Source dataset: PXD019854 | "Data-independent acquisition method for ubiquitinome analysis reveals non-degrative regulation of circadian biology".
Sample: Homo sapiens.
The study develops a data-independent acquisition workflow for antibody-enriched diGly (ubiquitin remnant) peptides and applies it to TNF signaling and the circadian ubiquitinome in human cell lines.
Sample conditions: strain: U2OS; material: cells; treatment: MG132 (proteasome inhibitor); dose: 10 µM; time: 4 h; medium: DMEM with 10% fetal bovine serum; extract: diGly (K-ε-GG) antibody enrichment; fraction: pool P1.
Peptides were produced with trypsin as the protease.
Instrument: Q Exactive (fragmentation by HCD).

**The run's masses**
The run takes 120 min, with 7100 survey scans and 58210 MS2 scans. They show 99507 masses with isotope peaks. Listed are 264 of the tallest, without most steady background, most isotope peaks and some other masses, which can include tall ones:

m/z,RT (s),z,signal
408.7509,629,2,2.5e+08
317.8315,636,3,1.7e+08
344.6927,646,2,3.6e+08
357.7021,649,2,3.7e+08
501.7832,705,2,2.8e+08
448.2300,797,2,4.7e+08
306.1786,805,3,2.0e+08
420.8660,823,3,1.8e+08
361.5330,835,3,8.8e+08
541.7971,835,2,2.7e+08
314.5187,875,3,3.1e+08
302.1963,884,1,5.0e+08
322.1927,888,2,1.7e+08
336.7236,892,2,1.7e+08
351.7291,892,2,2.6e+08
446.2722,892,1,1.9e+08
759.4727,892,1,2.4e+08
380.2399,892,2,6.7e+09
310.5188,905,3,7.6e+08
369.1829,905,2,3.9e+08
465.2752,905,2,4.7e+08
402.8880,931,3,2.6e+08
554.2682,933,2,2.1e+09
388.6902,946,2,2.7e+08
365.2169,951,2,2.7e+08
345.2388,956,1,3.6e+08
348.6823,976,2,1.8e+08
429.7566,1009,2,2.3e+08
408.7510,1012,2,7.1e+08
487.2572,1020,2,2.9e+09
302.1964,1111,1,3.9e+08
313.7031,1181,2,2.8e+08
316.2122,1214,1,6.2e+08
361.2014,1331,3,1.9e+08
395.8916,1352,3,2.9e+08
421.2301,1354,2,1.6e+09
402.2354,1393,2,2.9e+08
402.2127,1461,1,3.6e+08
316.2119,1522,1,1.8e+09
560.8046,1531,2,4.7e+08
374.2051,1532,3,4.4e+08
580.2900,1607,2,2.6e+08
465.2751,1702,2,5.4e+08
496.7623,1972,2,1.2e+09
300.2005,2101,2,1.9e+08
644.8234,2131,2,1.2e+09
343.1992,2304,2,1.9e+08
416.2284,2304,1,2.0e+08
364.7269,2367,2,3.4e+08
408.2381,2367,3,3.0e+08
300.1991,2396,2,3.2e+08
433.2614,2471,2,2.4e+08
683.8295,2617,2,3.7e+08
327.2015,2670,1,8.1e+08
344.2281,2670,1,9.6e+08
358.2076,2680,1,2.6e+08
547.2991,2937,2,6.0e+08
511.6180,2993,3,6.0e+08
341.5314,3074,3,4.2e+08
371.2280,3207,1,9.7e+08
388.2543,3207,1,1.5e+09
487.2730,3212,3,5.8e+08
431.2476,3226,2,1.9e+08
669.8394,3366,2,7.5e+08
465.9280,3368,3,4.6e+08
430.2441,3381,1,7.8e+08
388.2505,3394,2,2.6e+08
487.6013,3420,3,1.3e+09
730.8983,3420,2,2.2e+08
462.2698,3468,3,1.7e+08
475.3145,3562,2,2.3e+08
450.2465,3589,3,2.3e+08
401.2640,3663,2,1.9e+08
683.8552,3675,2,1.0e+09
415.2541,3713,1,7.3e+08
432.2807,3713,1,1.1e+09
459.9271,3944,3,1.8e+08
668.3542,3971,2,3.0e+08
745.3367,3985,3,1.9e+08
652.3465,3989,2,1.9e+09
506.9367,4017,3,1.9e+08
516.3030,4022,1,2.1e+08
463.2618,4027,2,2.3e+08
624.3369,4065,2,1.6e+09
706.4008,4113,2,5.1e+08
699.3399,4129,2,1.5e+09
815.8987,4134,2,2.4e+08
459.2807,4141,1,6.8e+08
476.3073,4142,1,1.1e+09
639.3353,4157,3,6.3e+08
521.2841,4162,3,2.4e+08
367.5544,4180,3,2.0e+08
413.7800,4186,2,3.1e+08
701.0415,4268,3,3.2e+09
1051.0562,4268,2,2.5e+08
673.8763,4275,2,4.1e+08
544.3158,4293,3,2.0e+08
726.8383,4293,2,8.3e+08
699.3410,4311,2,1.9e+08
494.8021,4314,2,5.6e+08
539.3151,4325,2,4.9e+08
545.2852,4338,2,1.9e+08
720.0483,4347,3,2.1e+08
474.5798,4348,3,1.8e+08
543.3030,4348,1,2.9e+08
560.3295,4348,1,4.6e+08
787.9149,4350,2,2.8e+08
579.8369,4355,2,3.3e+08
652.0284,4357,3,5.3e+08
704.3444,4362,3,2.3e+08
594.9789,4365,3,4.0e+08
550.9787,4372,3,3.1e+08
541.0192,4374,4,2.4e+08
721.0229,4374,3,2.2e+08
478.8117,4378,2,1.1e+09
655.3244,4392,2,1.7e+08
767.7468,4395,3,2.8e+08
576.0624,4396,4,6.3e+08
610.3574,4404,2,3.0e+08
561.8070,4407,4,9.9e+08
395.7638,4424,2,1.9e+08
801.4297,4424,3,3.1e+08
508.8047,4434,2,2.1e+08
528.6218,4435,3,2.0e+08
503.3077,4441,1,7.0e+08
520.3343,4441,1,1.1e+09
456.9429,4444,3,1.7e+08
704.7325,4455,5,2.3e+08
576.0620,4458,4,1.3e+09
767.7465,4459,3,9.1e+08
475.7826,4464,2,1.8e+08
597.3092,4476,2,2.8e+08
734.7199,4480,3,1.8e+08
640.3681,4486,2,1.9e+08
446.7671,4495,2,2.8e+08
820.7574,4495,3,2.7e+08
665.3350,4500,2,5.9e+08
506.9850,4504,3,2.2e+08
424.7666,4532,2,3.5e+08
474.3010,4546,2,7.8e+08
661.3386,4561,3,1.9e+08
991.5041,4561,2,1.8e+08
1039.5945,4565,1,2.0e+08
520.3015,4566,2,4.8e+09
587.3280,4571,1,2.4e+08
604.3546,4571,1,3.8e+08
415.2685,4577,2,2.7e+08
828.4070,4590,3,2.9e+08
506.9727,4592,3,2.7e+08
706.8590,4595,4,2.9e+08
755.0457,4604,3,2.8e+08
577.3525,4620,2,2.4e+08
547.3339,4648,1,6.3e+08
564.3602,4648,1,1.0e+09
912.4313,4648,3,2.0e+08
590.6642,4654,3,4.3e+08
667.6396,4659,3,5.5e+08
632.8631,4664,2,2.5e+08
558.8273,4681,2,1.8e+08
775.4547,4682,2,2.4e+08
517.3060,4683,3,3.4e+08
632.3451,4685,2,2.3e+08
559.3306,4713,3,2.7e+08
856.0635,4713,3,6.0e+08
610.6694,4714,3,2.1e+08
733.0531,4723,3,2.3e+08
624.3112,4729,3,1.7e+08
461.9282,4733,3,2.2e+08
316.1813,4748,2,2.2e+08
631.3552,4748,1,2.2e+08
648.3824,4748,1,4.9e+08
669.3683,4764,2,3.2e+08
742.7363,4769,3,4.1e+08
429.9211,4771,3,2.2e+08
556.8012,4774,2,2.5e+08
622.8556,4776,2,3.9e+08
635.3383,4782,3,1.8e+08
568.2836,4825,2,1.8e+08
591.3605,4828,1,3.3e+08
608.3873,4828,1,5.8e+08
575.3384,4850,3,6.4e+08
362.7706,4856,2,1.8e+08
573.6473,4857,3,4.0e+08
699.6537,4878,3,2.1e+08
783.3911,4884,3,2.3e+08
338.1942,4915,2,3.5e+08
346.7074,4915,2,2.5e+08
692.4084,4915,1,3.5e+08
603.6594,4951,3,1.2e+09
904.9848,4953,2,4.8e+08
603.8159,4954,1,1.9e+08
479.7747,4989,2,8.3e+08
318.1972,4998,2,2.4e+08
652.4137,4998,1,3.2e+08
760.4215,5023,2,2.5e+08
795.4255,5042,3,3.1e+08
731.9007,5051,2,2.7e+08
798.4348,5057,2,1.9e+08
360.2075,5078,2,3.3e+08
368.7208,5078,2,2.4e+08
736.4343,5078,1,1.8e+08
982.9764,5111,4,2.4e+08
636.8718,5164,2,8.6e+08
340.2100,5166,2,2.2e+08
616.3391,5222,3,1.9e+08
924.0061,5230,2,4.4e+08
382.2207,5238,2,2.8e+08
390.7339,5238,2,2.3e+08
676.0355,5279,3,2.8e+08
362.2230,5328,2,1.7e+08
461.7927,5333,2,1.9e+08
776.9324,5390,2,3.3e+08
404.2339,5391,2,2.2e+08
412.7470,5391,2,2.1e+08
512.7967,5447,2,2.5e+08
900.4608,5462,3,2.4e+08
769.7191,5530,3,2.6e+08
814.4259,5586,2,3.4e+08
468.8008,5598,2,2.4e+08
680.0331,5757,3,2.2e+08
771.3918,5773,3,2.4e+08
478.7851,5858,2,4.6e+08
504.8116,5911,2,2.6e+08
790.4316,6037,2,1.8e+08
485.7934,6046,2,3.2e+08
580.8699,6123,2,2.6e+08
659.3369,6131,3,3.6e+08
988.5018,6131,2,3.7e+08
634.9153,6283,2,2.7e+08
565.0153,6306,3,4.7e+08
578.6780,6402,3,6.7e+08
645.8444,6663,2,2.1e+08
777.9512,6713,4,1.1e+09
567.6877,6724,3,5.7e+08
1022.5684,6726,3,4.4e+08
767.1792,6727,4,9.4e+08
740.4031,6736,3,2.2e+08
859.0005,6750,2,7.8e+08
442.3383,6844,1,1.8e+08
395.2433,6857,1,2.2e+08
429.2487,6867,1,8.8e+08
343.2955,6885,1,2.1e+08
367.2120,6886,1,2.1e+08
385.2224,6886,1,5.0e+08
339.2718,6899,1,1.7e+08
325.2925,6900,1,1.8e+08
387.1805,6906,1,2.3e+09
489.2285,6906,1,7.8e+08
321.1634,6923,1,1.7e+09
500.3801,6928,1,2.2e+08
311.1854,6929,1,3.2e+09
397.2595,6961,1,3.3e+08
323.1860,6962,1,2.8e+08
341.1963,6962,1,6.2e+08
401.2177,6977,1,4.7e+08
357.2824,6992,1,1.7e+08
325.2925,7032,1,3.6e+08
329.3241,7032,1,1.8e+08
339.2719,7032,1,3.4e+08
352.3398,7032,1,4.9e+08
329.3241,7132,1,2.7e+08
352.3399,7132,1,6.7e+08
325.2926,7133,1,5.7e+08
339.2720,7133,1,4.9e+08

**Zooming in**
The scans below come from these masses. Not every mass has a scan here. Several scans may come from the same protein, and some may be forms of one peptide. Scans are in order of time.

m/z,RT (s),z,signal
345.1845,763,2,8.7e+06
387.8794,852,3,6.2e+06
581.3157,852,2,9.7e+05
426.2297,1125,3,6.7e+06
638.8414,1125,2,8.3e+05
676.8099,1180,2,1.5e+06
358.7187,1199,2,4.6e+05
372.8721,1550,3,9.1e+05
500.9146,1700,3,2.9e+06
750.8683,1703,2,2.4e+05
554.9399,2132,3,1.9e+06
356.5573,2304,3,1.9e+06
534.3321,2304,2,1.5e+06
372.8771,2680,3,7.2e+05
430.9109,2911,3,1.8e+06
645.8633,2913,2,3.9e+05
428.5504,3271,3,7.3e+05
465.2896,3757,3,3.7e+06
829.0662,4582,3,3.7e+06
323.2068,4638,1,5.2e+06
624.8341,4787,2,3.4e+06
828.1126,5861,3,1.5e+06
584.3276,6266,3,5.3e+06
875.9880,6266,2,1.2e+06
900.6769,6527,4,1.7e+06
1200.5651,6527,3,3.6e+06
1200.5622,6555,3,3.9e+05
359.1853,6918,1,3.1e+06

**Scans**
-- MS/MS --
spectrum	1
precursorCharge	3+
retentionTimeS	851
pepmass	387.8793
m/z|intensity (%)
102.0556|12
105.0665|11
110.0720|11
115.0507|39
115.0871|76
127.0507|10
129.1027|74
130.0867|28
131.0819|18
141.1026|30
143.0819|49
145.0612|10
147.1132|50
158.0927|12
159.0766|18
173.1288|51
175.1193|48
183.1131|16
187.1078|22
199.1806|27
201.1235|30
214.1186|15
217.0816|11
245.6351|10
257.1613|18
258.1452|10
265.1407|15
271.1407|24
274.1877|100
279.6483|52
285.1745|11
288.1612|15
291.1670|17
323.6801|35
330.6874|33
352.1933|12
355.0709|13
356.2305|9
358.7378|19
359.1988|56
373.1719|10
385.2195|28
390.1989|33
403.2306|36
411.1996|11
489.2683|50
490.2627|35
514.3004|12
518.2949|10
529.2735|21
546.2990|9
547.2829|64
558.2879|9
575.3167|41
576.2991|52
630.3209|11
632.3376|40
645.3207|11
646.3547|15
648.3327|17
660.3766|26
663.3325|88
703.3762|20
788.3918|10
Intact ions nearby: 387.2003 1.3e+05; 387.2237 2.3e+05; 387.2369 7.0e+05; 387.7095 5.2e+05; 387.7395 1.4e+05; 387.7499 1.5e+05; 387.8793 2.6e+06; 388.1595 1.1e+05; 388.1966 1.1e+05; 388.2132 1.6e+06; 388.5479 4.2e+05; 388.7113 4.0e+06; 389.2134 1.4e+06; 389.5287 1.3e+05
Annotated peaks:
imm. E	102.0556
y1-NH3	158.0927
y1	175.1193
y4^2+	245.6351
y2-NH3	257.1613
y5-H2O^2+	265.1407
y2	274.1877
b2	356.2305
int. GSEV	373.1719
y3-H2O	385.2195
y3	403.2306
y4	490.2627
b4	514.3004
y5-H2O	529.2735
y5	547.2829
y6-H2O	630.3209
y6	648.3327
y8-H2O	788.3918
Proposed sequence: LK(+114.04)SATGSEVR (99%)

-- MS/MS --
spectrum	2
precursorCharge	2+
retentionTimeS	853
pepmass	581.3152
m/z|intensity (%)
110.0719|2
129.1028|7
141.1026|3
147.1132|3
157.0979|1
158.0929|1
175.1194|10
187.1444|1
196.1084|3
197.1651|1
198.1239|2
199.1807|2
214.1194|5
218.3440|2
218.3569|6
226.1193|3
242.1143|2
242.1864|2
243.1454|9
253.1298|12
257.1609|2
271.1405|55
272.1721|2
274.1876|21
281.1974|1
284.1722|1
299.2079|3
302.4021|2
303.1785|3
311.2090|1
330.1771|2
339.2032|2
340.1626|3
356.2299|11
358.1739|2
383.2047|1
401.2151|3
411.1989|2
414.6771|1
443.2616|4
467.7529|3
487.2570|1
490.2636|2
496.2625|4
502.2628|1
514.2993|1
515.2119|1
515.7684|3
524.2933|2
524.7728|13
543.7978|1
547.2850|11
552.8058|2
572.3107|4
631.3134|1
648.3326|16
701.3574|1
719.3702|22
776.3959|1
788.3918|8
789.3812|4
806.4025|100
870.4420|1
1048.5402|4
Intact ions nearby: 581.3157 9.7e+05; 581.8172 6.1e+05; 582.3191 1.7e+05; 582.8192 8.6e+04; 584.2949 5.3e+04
The same neutral mass as scan 1, at another charge and at about the same time. Recurring here: that scan's b2, b4, y1, y2, y4, y5 and y6.
Annotated peaks:
y1-NH3	158.0929
y1	175.1194
y2-NH3	257.1609
y2	274.1876
int. K(+114.04)S	330.1771
b2-NH3	339.2032
b2	356.2299
int. K(+114.04)SA-H2O	383.2047
int. K(+114.04)SA	401.2151
b3	443.2616
y4	490.2636
int. K(+114.04)SAT	502.2628
b4	514.2993
y9-H2O^2+	515.7684
y9^2+	524.7728
y5	547.2850
p-H2O^2+	572.3107
y6	648.3326
y7-H2O	701.3574
y7	719.3702
y8-H2O	788.3918
y8-NH3	789.3812
y8	806.4025
y9	1048.5402
Proposed sequence: LK(+114.04)SATGSEVR (99%)

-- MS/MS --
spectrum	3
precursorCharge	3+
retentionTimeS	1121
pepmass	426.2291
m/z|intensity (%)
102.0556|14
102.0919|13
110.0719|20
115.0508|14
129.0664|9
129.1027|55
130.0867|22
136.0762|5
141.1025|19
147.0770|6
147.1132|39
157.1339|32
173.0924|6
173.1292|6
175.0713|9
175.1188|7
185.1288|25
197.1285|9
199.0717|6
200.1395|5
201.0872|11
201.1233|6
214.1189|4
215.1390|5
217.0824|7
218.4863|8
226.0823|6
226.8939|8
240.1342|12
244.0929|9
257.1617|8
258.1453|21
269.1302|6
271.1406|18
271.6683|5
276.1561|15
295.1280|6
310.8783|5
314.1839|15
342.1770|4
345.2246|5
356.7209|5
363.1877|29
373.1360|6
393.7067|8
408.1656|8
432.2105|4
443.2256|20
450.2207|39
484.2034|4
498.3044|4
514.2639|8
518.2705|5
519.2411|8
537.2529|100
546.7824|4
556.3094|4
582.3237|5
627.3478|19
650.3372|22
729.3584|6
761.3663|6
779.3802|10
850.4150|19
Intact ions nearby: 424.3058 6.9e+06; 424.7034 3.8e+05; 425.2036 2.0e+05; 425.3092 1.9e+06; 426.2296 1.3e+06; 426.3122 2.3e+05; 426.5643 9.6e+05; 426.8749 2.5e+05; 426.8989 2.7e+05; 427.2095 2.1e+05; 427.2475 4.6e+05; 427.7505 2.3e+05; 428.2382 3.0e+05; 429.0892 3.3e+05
Annotated peaks:
imm. E	102.0556
y1-H2O	129.1027
y1-NH3	130.0867
int. SS-CO	147.0770
y1	147.1132
a2	157.1339
y3-H2O^2+	173.0924
int. IS-CO	173.1292
int. SS	175.0713
b2	185.1288
int. SE-H2O	199.0717
int. AE	201.0872
int. IS	201.1233
int. SE	217.0824
y2-H2O	258.1453
y5^2+	269.1302
y2	276.1561
int. AK(+114.04)	314.1839
y3	363.1877
y4-H2O	432.2105
int. K(+114.04)AE	443.2256
y4	450.2207
b4	498.3044
int. AK(+114.04)AE	514.2639
y5-H2O	519.2411
y5	537.2529
y9^2+	546.7824
int. K(+114.04)AEI	556.3094
b5	627.3478
y6	650.3372
y7-H2O	761.3663
y7	779.3802
y8	850.4150
Proposed sequence: IAK(+114.04)AEISSSEK (99%)

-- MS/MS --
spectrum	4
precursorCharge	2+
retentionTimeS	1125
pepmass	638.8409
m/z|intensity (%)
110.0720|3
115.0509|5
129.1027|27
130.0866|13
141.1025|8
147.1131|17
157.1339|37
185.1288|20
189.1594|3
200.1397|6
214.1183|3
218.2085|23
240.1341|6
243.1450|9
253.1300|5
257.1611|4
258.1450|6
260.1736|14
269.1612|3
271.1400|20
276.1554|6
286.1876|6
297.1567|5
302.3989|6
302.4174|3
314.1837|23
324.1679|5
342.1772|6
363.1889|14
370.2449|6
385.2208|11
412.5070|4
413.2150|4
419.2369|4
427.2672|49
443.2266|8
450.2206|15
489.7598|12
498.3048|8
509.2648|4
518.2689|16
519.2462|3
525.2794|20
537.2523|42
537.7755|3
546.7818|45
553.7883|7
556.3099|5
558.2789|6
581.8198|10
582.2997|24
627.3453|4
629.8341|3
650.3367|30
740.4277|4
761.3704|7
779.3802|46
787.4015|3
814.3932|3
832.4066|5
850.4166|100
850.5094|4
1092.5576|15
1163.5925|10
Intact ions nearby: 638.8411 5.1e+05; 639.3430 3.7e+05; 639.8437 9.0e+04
Same neutral mass as scan 3, in a different charge state and at about the same time. Recurring here: scan 3's y2, y3, y4, y5, y6, y7, y8 and y9^2+.
Annotated peaks:
y1-H2O	129.1027
y1-NH3	130.0866
y1	147.1131
a2	157.1339
b2	185.1288
y2-H2O	258.1450
y2	276.1554
int. AK(+114.04)-CO	286.1876
int. AK(+114.04)	314.1837
y3	363.1889
int. AK(+114.04)A	385.2208
b3	427.2672
int. K(+114.04)AE	443.2266
y4	450.2206
b4	498.3048
y5-H2O	519.2462
y5	537.2523
y9-H2O^2+	537.7755
y9^2+	546.7818
int. K(+114.04)AEI	556.3099
y10^2+	582.2997
b5	627.3453
p-H2O^2+	629.8341
y6	650.3367
b6	740.4277
y7-H2O	761.3704
y7	779.3802
y8-H2O	832.4066
y8	850.4166
y9	1092.5576
y10	1163.5925
Proposed sequence: IAK(+114.04)AEISSSEK (99%)

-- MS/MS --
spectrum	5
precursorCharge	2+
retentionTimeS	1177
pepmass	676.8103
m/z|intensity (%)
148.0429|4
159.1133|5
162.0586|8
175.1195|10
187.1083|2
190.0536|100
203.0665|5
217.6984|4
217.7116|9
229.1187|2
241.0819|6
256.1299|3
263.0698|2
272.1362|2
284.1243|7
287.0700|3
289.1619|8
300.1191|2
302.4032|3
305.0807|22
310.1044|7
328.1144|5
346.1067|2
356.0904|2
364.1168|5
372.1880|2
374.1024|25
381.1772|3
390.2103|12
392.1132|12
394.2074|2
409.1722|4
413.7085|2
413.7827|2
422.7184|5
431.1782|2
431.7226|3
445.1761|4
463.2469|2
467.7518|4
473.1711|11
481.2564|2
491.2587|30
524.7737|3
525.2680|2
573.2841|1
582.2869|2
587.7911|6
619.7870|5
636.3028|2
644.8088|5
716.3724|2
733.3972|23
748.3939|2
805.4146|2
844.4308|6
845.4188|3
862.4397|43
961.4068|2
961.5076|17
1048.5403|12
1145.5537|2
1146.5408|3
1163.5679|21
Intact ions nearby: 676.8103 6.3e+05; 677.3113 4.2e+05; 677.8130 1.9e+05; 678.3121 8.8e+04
Annotated peaks:
int. SV-CO	159.1133
a1	162.0586
y1	175.1195
int. SV	187.1083
b1	190.0536
int. DS	203.0665
int. VE	229.1187
b2-CH4SO	241.0819
y2-NH3	272.1362
b2-H2O	287.0700
y2	289.1619
b2	305.0807
b3-CH4SO	328.1144
a3	364.1168
int. EK(+114.04)	372.1880
b3-H2O	374.1024
y3	390.2103
b3	392.1132
y6-H2O^2+	422.7184
int. DSVE	431.1782
y6^2+	431.7226
b4-H2O	473.1711
y7^2+	481.2564
y4	491.2587
y8^2+	524.7737
y9-H2O^2+	573.2841
y9^2+	582.2869
p-CH4SO^2+	644.8088
y5-NH3	716.3724
y5	733.3972
y6-H2O	844.4308
y6-NH3	845.4188
y6	862.4397
y7	961.5076
y8	1048.5403
y9-H2O	1145.5537
y9-NH3	1146.5408
y9	1163.5679
Proposed sequence: (+42.01)-M(+15.99)DSVEK(+114.04)TTNR (99%)

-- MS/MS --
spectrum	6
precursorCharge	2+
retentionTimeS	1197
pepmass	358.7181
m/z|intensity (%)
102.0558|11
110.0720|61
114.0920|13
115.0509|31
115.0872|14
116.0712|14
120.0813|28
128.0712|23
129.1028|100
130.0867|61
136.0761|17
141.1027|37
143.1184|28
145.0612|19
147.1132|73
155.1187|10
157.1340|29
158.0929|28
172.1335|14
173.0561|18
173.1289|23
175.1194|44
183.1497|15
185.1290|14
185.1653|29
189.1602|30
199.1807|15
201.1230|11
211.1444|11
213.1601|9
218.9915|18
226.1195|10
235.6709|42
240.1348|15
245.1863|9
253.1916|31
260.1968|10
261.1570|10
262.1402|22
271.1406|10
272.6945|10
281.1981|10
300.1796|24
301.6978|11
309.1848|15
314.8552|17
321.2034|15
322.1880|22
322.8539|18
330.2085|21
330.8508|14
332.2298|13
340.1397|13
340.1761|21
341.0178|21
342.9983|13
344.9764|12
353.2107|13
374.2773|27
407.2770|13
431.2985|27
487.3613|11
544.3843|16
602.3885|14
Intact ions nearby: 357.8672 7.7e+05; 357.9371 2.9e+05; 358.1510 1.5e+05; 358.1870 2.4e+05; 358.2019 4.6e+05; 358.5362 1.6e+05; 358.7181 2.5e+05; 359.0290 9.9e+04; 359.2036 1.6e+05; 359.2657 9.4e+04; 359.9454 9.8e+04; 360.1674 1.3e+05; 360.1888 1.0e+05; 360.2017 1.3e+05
Annotated peaks: nothing assigned
Proposed sequence: unidentified

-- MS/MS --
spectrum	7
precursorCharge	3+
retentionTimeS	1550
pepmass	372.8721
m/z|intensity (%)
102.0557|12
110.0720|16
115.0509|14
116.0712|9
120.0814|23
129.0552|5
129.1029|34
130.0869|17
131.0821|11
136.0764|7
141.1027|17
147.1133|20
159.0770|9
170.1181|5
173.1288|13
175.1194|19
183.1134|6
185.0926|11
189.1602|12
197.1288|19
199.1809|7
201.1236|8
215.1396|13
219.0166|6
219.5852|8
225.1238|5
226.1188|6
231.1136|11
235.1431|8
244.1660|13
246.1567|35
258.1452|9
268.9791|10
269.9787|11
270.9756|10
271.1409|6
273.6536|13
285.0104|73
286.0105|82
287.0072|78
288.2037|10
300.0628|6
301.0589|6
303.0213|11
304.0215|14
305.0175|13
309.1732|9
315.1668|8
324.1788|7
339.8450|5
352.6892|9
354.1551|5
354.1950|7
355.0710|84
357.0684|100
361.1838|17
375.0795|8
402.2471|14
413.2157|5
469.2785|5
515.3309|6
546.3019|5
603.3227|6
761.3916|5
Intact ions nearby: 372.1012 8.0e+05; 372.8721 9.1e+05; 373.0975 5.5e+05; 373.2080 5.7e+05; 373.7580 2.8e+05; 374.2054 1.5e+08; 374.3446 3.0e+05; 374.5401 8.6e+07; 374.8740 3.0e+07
Annotated peaks:
a1	102.0557
y1	175.1194
a2	215.1396
b2-H2O	225.1238
y2	246.1567
y3	361.1838
y4	603.3227
y6	761.3916
Proposed sequence: ELLSAK(+114.04)DAR (90%)

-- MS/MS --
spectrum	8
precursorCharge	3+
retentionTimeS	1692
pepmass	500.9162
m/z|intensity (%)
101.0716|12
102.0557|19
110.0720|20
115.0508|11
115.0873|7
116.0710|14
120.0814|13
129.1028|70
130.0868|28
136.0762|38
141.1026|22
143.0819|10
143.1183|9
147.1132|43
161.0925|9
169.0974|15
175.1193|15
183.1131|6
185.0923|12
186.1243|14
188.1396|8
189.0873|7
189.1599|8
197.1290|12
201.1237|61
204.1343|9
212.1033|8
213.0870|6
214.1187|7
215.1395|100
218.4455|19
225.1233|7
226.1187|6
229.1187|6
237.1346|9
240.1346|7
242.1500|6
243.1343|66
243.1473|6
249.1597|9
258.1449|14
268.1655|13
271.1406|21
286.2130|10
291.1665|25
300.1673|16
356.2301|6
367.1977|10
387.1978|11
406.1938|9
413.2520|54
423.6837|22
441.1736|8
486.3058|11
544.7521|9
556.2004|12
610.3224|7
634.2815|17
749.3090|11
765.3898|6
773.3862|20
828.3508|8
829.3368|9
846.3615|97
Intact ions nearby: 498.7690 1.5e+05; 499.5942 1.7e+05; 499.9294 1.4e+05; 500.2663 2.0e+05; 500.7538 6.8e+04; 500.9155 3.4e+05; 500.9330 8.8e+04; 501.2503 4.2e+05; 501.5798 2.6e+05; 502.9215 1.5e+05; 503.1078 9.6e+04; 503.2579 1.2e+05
Annotated peaks:
imm. E	102.0557
y1-H2O	129.1028
y1-NH3	130.0868
y1	147.1132
a2	215.1395
b2-H2O	225.1233
b2	243.1343
y3	291.1665
y4	406.1938
int. LGK(+114.04)	413.2520
y8^2+	423.6837
int. PDNN	441.1736
y9^2+	544.7521
int. PDNND	556.2004
y6	634.2815
y7	749.3090
y8-H2O	828.3508
y8-NH3	829.3368
y8	846.3615
Proposed sequence: LELGK(+114.04)PDNNDGSK (98%)

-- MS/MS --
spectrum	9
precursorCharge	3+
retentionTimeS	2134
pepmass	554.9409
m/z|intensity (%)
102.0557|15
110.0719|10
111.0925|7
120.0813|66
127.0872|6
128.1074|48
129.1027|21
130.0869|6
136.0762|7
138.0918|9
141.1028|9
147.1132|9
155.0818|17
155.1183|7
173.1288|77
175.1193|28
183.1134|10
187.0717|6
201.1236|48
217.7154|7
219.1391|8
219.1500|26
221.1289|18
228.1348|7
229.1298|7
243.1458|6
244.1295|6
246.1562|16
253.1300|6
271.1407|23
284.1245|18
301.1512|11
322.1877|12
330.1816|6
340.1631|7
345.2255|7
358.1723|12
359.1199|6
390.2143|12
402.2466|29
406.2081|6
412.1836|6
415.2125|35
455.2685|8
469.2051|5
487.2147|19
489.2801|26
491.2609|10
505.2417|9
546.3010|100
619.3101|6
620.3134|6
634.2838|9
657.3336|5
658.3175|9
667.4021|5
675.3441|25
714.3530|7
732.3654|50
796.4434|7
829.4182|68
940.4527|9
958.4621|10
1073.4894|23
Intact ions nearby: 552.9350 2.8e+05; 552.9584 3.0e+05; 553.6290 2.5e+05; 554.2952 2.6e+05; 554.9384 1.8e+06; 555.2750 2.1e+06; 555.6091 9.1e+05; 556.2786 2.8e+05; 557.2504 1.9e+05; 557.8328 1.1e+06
Annotated peaks:
imm. E	102.0557
imm. F	120.0813
int. PG-CO	127.0872
int. PG	155.0818
a2	173.1288
y1	175.1193
b2-H2O	183.1134
int. GE	187.0717
b2	201.1236
int. GVA	228.1348
y2-NH3	229.1298
int. SGV	244.1295
y2	246.1562
int. EPG	284.1245
int. GSGV	301.1512
b3-H2O	330.1816
y3	345.2255
y8-NH3^2+	358.1723
int. FK(+114.04)	390.2143
y4	402.2466
y9-H2O^2+	406.2081
y9^2+	415.2125
int. K(+114.04)DE-H2O	469.2051
int. K(+114.04)DE	487.2147
y5	489.2801
int. TFK(+114.04)	491.2609
int. FK(+114.04)D	505.2417
y6	546.3010
int. FK(+114.04)DE	634.2838
y7-H2O	657.3336
y12^2+	658.3175
y7	675.3441
y8-H2O	714.3530
y8	732.3654
y9	829.4182
y10-H2O	940.4527
y10	958.4621
y11	1073.4894
Proposed sequence: VTFK(+114.04)DEPGEGSGVAR (99%)

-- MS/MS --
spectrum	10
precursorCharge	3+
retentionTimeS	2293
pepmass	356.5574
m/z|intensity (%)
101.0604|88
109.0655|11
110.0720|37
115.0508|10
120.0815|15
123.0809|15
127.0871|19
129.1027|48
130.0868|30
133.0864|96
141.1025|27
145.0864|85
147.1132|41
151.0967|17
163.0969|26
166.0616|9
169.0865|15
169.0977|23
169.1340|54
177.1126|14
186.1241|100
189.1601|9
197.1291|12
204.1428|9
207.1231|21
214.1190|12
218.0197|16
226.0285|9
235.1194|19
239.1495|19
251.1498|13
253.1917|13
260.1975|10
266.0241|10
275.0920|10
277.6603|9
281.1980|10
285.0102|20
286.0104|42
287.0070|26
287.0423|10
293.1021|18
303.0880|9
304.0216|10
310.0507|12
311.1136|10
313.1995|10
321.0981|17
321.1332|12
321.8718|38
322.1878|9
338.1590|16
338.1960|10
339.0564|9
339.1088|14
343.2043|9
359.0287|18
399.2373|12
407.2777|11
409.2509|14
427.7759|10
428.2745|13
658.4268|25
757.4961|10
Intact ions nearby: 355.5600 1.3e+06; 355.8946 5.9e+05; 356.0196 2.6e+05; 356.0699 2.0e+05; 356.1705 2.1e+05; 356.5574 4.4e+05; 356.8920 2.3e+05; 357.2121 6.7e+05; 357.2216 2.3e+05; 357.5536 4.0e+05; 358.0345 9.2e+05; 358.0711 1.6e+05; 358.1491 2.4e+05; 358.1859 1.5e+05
Annotated peaks:
y1-H2O	129.1027
y1-NH3	130.0868
y1	147.1132
a2	186.1241
b2	214.1190
y2	260.1975
y7^2+	427.7759
y5	658.4268
y6	757.4961
Proposed sequence: NVPVGK(+114.04)VLK (99%)

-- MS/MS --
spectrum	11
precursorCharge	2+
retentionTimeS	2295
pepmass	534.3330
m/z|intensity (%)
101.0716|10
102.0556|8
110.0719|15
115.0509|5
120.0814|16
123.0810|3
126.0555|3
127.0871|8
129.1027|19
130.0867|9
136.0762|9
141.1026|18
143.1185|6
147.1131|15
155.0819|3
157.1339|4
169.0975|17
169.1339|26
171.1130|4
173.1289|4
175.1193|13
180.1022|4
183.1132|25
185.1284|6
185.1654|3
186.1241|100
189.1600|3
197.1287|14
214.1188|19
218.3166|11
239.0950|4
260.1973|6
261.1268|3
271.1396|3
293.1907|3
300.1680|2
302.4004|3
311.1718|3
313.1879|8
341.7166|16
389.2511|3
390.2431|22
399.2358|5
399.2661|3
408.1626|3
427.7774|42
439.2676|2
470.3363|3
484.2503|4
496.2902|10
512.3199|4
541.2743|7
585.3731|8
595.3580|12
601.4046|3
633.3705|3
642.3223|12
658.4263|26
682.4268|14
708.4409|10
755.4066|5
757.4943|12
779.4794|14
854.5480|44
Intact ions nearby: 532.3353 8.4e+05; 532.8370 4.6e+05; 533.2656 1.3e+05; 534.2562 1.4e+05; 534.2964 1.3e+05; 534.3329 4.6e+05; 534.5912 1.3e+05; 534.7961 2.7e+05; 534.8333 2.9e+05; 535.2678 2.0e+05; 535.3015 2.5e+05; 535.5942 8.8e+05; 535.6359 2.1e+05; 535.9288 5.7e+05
The same neutral mass as scan 10, at another charge and at about the same time. The peaks in common include that scan's b2, y1, y2, y5, y6 and y7^2+.
Annotated peaks:
y1-H2O	129.1027
y1-NH3	130.0867
y1	147.1131
a2	186.1241
b2	214.1188
y2	260.1973
b3	311.1718
int. VGK(+114.04)	399.2358
y7^2+	427.7774
int. PVGK(+114.04)	496.2902
int. GK(+114.04)VL	512.3199
int. PVGK(+114.04)V	595.3580
y4	601.4046
y5	658.4263
int. PVGK(+114.04)VL	708.4409
y6	757.4943
y7	854.5480
Proposed sequence: NVPVGK(+114.04)VLK (99%)
Likely co-fragmented peptide: IAQITGPPDR/2 at m/z 534.30, with y1 175.1193, b2 185.1284, b3 313.1879, y4 484.2503, y5 541.2743, y6 642.3223, y7 755.4066

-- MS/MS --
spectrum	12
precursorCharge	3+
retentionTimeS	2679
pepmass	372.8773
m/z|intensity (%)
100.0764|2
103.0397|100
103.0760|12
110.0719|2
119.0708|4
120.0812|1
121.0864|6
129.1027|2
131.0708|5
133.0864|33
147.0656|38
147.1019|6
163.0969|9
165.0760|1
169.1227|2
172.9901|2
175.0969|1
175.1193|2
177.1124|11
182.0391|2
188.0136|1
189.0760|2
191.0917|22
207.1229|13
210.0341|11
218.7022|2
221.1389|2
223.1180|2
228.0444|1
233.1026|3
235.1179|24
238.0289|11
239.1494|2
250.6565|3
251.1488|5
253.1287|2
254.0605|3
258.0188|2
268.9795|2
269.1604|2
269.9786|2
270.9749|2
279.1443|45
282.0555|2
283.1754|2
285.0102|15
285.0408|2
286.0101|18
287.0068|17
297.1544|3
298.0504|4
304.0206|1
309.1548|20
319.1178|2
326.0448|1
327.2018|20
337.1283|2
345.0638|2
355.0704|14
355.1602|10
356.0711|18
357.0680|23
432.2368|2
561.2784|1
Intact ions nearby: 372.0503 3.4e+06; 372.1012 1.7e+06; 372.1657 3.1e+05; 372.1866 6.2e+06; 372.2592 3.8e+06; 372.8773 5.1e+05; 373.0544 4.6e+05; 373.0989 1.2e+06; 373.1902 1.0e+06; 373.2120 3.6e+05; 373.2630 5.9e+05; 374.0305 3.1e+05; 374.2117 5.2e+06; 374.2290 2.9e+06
Annotated peaks: nothing assigned
Proposed sequence: no peptide assigned

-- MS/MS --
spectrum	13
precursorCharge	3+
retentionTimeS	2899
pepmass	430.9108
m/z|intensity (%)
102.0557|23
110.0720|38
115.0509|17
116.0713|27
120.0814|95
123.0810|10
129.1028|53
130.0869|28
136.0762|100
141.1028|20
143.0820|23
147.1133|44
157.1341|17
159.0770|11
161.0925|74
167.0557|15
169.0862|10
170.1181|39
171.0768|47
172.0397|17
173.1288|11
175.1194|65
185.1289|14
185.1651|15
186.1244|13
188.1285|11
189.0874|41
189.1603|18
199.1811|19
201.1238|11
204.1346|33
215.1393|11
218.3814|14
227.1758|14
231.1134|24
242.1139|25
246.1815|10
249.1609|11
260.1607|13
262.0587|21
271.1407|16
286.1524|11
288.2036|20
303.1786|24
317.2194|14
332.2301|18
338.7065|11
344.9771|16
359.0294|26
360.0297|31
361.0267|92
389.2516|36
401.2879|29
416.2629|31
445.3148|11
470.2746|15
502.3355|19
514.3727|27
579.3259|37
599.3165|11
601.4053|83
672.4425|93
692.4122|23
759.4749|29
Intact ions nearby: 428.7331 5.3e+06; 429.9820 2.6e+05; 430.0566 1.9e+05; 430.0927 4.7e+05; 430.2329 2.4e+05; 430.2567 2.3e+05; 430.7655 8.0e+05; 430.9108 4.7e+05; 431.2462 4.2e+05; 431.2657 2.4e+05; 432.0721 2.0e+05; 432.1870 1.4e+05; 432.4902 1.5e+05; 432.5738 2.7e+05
Annotated peaks:
imm. E	102.0557
imm. Y	136.0762
y1	175.1194
y2-NH3	286.1524
y2	303.1786
y3	416.2629
b3	470.2746
y4	579.3259
b4	599.3165
y5	692.4122
Proposed sequence: K(+114.04)NIEIYIQR (99%)

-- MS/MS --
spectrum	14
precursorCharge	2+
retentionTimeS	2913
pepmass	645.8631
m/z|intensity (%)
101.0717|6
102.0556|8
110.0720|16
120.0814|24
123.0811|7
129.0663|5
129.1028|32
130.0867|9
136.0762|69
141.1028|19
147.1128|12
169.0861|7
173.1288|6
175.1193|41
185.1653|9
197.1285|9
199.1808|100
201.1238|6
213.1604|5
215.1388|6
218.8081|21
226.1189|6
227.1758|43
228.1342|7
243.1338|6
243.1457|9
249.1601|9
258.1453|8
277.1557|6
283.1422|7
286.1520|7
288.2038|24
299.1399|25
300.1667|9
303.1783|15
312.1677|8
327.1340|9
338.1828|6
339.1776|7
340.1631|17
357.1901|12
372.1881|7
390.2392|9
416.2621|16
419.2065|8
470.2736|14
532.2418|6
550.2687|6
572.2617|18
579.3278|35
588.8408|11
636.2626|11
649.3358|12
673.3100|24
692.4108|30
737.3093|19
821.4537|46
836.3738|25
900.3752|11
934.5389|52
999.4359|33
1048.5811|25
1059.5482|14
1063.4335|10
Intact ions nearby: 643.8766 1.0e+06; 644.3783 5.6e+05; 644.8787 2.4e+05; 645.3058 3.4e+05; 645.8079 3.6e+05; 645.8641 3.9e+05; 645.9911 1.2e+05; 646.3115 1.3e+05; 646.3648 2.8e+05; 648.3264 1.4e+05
The same neutral mass as scan 13, in a different charge state and at about the same time. Recurring here: that scan's b3, y1, y2, y3, y4 and y5.
Annotated peaks:
imm. Q	101.0717
imm. E	102.0556
imm. Y	136.0762
y1	175.1193
y2-NH3	286.1520
y2	303.1783
b2-H2O	339.1776
b2-NH3	340.1631
b2	357.1901
int. IYI	390.2392
y3	416.2621
b3	470.2736
y4	579.3278
y5	692.4108
y6	821.4537
y7	934.5389
y8	1048.5811
Proposed sequence: K(+114.04)NIEIYIQR (99%)

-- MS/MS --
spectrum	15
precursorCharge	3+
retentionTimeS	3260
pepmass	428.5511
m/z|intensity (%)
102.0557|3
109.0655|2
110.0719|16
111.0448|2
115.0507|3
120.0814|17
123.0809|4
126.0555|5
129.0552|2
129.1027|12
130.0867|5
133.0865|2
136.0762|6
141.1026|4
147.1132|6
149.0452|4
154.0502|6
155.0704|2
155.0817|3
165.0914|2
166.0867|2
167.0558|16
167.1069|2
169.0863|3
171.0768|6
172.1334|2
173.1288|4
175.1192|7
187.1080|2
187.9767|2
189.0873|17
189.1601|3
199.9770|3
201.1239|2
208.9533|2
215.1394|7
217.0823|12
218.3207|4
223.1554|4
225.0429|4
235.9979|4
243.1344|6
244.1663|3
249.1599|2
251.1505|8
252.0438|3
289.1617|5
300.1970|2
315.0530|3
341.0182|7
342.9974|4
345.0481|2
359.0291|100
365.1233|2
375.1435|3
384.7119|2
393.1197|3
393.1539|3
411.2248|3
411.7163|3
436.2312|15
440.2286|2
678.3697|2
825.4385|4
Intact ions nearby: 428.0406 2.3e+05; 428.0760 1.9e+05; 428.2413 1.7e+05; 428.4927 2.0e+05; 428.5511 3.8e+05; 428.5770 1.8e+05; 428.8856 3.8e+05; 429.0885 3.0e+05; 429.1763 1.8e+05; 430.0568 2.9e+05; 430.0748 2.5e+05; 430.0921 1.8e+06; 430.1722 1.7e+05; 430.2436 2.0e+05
Annotated peaks:
imm. E	102.0557
imm. F	120.0814
y1	175.1192
a2	189.0873
b2	217.0823
y2	289.1617
y3	436.2312
y4	678.3697
y5	825.4385
Proposed sequence: SELEFK(+114.04)FNR (99%)

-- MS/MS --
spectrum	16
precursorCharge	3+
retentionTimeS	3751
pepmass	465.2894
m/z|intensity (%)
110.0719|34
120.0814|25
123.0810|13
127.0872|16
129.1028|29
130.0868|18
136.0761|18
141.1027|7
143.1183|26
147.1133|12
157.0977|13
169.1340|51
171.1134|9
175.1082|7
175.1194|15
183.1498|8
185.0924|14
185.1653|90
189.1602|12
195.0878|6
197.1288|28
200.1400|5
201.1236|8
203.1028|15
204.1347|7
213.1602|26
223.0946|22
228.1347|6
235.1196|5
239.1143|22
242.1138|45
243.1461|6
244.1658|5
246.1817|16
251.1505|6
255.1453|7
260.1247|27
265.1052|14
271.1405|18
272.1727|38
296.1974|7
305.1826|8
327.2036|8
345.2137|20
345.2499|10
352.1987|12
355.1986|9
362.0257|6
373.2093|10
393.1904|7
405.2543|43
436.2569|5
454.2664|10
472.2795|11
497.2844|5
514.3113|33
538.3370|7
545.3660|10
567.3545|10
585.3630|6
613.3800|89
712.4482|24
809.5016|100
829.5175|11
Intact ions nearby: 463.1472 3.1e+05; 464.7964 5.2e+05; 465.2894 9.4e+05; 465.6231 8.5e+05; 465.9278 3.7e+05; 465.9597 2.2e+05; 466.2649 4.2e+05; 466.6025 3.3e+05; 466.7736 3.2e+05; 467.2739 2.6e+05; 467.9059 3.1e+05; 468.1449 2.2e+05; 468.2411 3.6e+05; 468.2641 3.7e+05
Annotated peaks:
int. GI-CO	143.1183
int. PV-CO	169.1340
int. GI	171.1134
int. TT-CO	175.1082
y1	175.1194
int. TT-H2O	185.0924
a2	185.1653
int. PV	197.1288
int. VT	201.1236
int. TT	203.1028
b2	213.1602
int. TTG-H2O	242.1138
y2-NH3	255.1453
int. TTG	260.1247
y2	272.1727
b3-H2O	296.1974
int. TTGI	373.2093
y6^2+	405.2543
b5-H2O	454.2664
b5	472.2795
y3-NH3	497.2844
y3	514.3113
int. PVVK(+114.04)	538.3370
b6-H2O	567.3545
b6	585.3630
y4	613.3800
y5	712.4482
y6	809.5016
Proposed sequence: LVTTGIPVVK(+114.04)PR (99%)

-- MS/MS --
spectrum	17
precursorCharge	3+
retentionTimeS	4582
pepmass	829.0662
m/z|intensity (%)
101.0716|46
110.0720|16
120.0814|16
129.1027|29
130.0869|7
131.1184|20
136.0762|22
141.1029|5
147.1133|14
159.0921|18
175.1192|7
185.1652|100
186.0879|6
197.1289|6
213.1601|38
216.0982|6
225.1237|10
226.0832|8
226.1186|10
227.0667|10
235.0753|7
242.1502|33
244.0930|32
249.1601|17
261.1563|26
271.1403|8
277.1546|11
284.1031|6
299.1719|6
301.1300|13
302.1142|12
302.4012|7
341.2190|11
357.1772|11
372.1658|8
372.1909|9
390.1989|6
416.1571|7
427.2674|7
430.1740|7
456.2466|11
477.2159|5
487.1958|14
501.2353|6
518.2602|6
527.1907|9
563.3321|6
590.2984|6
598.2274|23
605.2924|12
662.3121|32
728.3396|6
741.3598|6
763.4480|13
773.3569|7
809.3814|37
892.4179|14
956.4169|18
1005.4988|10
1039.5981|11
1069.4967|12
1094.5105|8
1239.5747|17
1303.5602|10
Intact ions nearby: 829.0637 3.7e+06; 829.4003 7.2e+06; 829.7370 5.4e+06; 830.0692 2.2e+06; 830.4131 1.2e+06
Annotated peaks:
imm. Q	101.0716
imm. F	120.0814
y1-H2O	129.1027
y1-NH3	130.0869
y1	147.1133
imm. W	159.0921
a2	185.1652
int. NA	186.0879
b2	213.1601
int. SQ	216.0982
int. SM(+15.99)	235.0753
int. LQ	242.1502
int. QD	244.0930
y2	261.1563
int. NAL	299.1719
int. WN	301.1300
int. DW	302.1142
b3	341.2190
int. LQD	357.1772
int. WNA	372.1658
y3-H2O	372.1909
y3	390.1989
int. DWN	416.1571
int. ALK(+114.04)	427.2674
int. QDW	430.1740
b4	456.2466
int. K(+114.04)SM(+15.99)	477.2159
int. DWNA	487.1958
y4-NH3	501.2353
y4	518.2602
int. LK(+114.04)SM(+15.99)	590.2984
y5	605.2924
y6	662.3121
y12-CH4SO^2+	741.3598
y12^2+	773.3569
y7	809.3814
y8-CH4SO	892.4179
y8	956.4169
y9-CH4SO	1005.4988
y9	1069.4967
y11-CH4SO	1239.5747
y11	1303.5602
Proposed sequence: VLQDWNALK(+114.04)SM(+15.99)IM(+15.99)FGSQENK (99%)

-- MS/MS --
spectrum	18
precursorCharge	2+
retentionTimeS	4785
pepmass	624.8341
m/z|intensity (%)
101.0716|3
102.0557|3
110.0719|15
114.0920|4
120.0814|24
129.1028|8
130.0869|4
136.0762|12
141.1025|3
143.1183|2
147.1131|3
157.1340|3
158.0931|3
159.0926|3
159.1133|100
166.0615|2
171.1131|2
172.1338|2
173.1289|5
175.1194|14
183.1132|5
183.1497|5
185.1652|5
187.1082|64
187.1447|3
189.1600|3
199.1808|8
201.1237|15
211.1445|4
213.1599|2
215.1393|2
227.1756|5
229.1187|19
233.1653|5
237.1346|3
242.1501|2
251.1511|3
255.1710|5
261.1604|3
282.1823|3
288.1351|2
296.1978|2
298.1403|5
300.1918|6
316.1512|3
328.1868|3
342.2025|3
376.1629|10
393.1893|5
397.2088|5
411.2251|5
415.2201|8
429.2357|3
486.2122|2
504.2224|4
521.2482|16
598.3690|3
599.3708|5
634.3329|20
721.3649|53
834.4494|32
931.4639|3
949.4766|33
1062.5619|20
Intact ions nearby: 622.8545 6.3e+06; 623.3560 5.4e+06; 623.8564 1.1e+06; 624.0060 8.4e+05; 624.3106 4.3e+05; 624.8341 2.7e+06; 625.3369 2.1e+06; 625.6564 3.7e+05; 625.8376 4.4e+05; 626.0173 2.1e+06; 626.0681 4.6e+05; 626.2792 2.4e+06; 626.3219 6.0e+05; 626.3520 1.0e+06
Annotated peaks:
imm. Q	101.0716
y1-NH3	158.0931
imm. W	159.0926
a2	159.1133
int. LS-CO	173.1289
y1	175.1194
int. LS-H2O	183.1132
int. VL-CO	185.1652
b2	187.1082
int. LS	201.1237
int. VL	213.1599
int. LD	229.1187
int. LQ	242.1501
b3-H2O	282.1823
int. DLS-H2O	298.1403
b3	300.1918
int. DLS	316.1512
int. VLD	328.1868
int. LDL	342.2025
y2-NH3	376.1629
y2	393.1893
b4-H2O	397.2088
b4	415.2201
int. LDLS	429.2357
y3-NH3	504.2224
y3	521.2482
y4	634.3329
y5	721.3649
y6	834.4494
y7-H2O	931.4639
y7	949.4766
y8	1062.5619
Proposed sequence: SVLDLSLQW(+31.99)R (90%)

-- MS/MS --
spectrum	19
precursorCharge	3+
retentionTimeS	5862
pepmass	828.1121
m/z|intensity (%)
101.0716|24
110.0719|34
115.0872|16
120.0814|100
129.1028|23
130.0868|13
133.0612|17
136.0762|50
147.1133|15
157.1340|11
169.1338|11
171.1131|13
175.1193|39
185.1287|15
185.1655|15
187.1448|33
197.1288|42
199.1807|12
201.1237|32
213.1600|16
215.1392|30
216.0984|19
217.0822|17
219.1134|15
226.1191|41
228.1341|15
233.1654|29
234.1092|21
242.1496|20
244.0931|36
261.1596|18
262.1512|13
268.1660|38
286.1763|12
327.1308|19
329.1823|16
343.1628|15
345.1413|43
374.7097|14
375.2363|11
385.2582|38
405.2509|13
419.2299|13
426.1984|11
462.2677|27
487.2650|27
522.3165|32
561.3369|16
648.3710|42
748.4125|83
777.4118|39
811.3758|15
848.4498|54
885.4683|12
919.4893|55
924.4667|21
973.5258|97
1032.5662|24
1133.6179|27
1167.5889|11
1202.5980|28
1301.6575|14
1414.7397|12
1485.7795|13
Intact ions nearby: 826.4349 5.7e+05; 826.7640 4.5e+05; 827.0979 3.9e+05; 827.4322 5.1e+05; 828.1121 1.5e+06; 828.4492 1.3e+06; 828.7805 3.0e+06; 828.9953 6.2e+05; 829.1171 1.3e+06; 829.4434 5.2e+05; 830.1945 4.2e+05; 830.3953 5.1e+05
Annotated peaks:
imm. F	120.0814
y1	175.1193
a2	187.1448
b2-H2O	197.1288
b2	215.1392
y2	262.1512
b3-H2O	268.1660
b3	286.1763
y3	375.2363
int. TAFV	419.2299
y4	462.2677
y5	561.3369
y6	648.3710
y7	777.4118
y8	848.4498
y9	919.4893
y10	1032.5662
y11	1133.6179
Proposed sequence: LTAFVAEDK(+114.04)FITLAAESVSLSR (99%)

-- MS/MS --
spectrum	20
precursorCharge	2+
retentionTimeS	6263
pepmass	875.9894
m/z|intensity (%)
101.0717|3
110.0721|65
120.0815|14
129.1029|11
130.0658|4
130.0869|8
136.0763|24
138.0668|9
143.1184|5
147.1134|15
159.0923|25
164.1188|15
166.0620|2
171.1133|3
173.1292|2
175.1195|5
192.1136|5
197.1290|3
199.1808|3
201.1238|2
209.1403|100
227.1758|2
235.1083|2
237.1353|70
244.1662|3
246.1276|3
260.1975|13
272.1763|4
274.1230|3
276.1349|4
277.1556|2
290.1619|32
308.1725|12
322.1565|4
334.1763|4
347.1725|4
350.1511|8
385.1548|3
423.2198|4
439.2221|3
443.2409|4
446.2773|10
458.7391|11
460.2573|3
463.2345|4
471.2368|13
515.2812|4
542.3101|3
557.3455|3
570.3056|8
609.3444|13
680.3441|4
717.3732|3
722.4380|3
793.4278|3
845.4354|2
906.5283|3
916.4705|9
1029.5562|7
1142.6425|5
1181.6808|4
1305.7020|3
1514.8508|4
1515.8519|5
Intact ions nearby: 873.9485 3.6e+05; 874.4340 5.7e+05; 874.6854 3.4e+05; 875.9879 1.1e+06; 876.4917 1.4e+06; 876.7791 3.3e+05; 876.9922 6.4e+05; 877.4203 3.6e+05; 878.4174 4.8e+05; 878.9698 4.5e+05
Annotated peaks:
imm. Q	101.0717
imm. H	110.0721
imm. F	120.0815
y1-H2O	129.1029
y1-NH3	130.0869
imm. Y	136.0763
int. VA-CO	143.1184
y1	147.1134
imm. W	159.0923
int. VA	171.1133
int. LI-CO	199.1808
a2	209.1403
int. LI	227.1758
int. AY	235.1083
b2	237.1353
y2	260.1975
int. FQ	276.1349
int. IY	277.1556
b3-H2O	290.1619
b3	308.1725
int. YW-CO	322.1565
int. VAY	334.1763
int. FQA	347.1725
int. YW	350.1511
b7^2+	423.2198
a4	443.2409
y3	446.2773
b8^2+	458.7391
int. FQAL	460.2573
int. IYW	463.2345
b4	471.2368
b9^2+	515.2812
a5	542.3101
b5	570.3056
y4	609.3444
b6	717.3732
b7	845.4354
b8	916.4705
b9	1029.5562
b10	1142.6425
y9	1181.6808
b11	1305.7020
y12	1514.8508
y12 iso1	1515.8519
Proposed sequence: HVAYVFQALIYWIK (99%)

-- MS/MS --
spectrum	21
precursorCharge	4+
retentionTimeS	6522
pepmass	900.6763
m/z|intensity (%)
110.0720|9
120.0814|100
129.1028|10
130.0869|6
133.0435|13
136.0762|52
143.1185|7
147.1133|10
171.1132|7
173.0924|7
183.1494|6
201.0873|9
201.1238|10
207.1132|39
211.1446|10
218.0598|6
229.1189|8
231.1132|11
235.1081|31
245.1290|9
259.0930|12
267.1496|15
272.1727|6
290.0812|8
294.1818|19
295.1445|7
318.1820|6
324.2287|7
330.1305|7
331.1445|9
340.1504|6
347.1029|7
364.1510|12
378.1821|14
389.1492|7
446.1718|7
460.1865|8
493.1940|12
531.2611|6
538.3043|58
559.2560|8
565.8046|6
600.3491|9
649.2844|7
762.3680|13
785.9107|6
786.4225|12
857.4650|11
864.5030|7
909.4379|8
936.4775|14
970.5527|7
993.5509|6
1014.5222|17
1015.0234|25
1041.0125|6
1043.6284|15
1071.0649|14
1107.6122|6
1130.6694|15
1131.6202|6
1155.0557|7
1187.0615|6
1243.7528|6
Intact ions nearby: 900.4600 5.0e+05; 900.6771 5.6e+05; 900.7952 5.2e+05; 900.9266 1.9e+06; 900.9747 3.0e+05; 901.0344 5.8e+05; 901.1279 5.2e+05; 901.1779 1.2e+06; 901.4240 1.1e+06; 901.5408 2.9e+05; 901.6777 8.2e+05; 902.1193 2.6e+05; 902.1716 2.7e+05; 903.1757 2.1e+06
Annotated peaks:
imm. H	110.0720
imm. F	120.0814
y1-H2O	129.1028
y1-NH3	130.0869
imm. Y	136.0762
y1	147.1133
int. TA	173.0924
int. AE	201.0873
int. EV-CO	201.1238
a2	207.1132
int. EV	229.1189
b2	235.1081
int. PF	245.1290
int. EE	259.0930
int. FF-CO	267.1496
y2	294.1818
int. FF	295.1445
int. GIF	318.1820
int. AEE	330.1305
b3	364.1510
b4	493.1940
y4	538.3043
y9^2+	565.8046
b6	649.2844
b7	762.3680
y7	864.5030
b8	909.4379
y8	993.5509
y17^2+	1041.0125
Proposed sequence: YAEEVGIFFTASGM(+15.99)DEM(+15.99)AVEFLHELNVPFFK (90%)
Likely co-fragmented peptide: LGC(+57.02)EVLGVSVDSQFTHLAWINTPR/3 at m/z 900.46, with b2 171.1132, y2 272.1727, b3 331.1445, b4 460.1865, b5 559.2560, y5 600.3491, y6 786.4225, y7 857.4650, y8 970.5527, y9 1107.6122

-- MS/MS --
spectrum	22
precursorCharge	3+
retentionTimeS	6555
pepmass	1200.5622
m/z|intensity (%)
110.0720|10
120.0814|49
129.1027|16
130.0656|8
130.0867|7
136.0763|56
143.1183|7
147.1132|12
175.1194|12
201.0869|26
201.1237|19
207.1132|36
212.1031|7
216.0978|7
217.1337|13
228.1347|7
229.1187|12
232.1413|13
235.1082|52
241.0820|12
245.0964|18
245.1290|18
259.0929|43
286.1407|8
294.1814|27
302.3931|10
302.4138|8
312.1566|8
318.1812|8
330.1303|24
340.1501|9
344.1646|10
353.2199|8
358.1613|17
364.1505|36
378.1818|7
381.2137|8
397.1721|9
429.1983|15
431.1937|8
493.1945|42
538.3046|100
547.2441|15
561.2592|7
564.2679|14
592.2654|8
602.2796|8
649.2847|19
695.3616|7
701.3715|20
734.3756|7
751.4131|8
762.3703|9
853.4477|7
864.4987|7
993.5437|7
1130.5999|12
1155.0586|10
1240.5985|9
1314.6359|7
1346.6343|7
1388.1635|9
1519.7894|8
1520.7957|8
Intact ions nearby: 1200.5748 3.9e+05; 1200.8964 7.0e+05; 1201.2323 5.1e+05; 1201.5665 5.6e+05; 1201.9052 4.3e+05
The same neutral mass as scan 21, at another charge. Recurring here: that scan's b4, b6, b7, y1, y2, y4, y7 and y8.
Annotated peaks:
imm. H	110.0720
imm. F	120.0814
y1-H2O	129.1027
y1-NH3	130.0867
imm. Y	136.0763
y1	147.1132
int. AE	201.0869
int. EV-CO	201.1237
a2	207.1132
int. ASG	216.0978
int. PF-CO	217.1337
int. LN	228.1347
int. EV	229.1187
b2	235.1082
int. EE-H2O	241.0820
int. PF	245.1290
int. EE	259.0929
int. EVG	286.1407
y2	294.1814
int. GIF	318.1812
int. AEE	330.1303
int. EEV-H2O	340.1501
int. EEV	358.1613
b3	364.1505
int. AEEV	429.1983
b4	493.1945
y4	538.3046
a5	564.2679
b5	592.2654
b6	649.2847
a7	734.3756
y6	751.4131
b7	762.3703
y7	864.4987
y8	993.5437
y9	1130.5999
y12	1519.7894
y12 iso1	1520.7957
Proposed sequence: YAEEVGIFFTASGM(+15.99)DEM(+15.99)AVEFLHELNVPFFK (90%)

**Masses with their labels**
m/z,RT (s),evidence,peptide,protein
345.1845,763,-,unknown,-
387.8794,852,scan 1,LK(+114.04)SATGSEVR,BLTP2
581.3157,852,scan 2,LK(+114.04)SATGSEVR,BLTP2
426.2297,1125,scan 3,IAK(+114.04)AEISSSEK,UBR5
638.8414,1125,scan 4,IAK(+114.04)AEISSSEK,UBR5
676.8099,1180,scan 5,(+42.01)-M(+15.99)DSVEK(+114.04)TTNR,FAM118A
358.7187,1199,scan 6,unknown,-
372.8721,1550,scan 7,ELLSAK(+114.04)DAR,UBR5
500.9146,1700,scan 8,LELGK(+114.04)PDNNDGSK,UBR5
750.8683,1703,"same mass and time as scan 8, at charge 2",LELGK(+114.04)PDNNDGSK,UBR5
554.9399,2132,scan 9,VTFK(+114.04)DEPGEGSGVAR,UBR5
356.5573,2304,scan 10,NVPVGK(+114.04)VLK,UBR5
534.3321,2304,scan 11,NVPVGK(+114.04)VLK,UBR5
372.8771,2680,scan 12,unknown,-
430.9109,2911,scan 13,K(+114.04)NIEIYIQR,BLTP2
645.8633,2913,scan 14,K(+114.04)NIEIYIQR,BLTP2
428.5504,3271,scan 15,SELEFK(+114.04)FNR,NANS
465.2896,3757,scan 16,LVTTGIPVVK(+114.04)PR,BLTP2
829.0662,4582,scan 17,VLQDWNALK(+114.04)SM(+15.99)IM(+15.99)FGSQENK,UBR5
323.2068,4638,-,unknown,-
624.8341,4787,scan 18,SVLDLSLQW(+31.99)R,ASPSCR1
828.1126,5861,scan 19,LTAFVAEDK(+114.04)FITLAAESVSLSR,BLTP2
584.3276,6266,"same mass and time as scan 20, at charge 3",HVAYVFQALIYWIK,UBR5
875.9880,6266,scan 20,HVAYVFQALIYWIK,UBR5
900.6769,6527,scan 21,YAEEVGIFFTASGM(+15.99)DEM(+15.99)AVEFLHELNVPFFK,NANS
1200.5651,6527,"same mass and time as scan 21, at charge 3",YAEEVGIFFTASGM(+15.99)DEM(+15.99)AVEFLHELNVPFFK,NANS
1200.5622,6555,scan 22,YAEEVGIFFTASGM(+15.99)DEM(+15.99)AVEFLHELNVPFFK,NANS
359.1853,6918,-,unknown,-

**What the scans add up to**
- Scans 1, 2, 13, 14, 16 and 19: 4 peptides of Bridge-like lipid transfer protein family member 2 (BLTP2, Q14667). These scans cover residues 740-761, 941-949, 2049-2060 and 2183-2192 of its 2235 residues.
- Scans 3, 4, 7, 8, 9, 10, 11, 17 and 20: 7 peptides of E3 ubiquitin-protein ligase UBR5 (UBR5, O95071). These scans cover residues 79-91, 664-672, 1104-1112, 1139-1149, 1332-1351, 1946-1959 and 2279-2293 of its 2799 residues.
- Scans 15, 21 and 22: 2 peptides of N-acetylneuraminate-9-phosphate synthase (NANS, Q9NR45). These scans cover residues 56-64 and 101-131 of its 359 residues.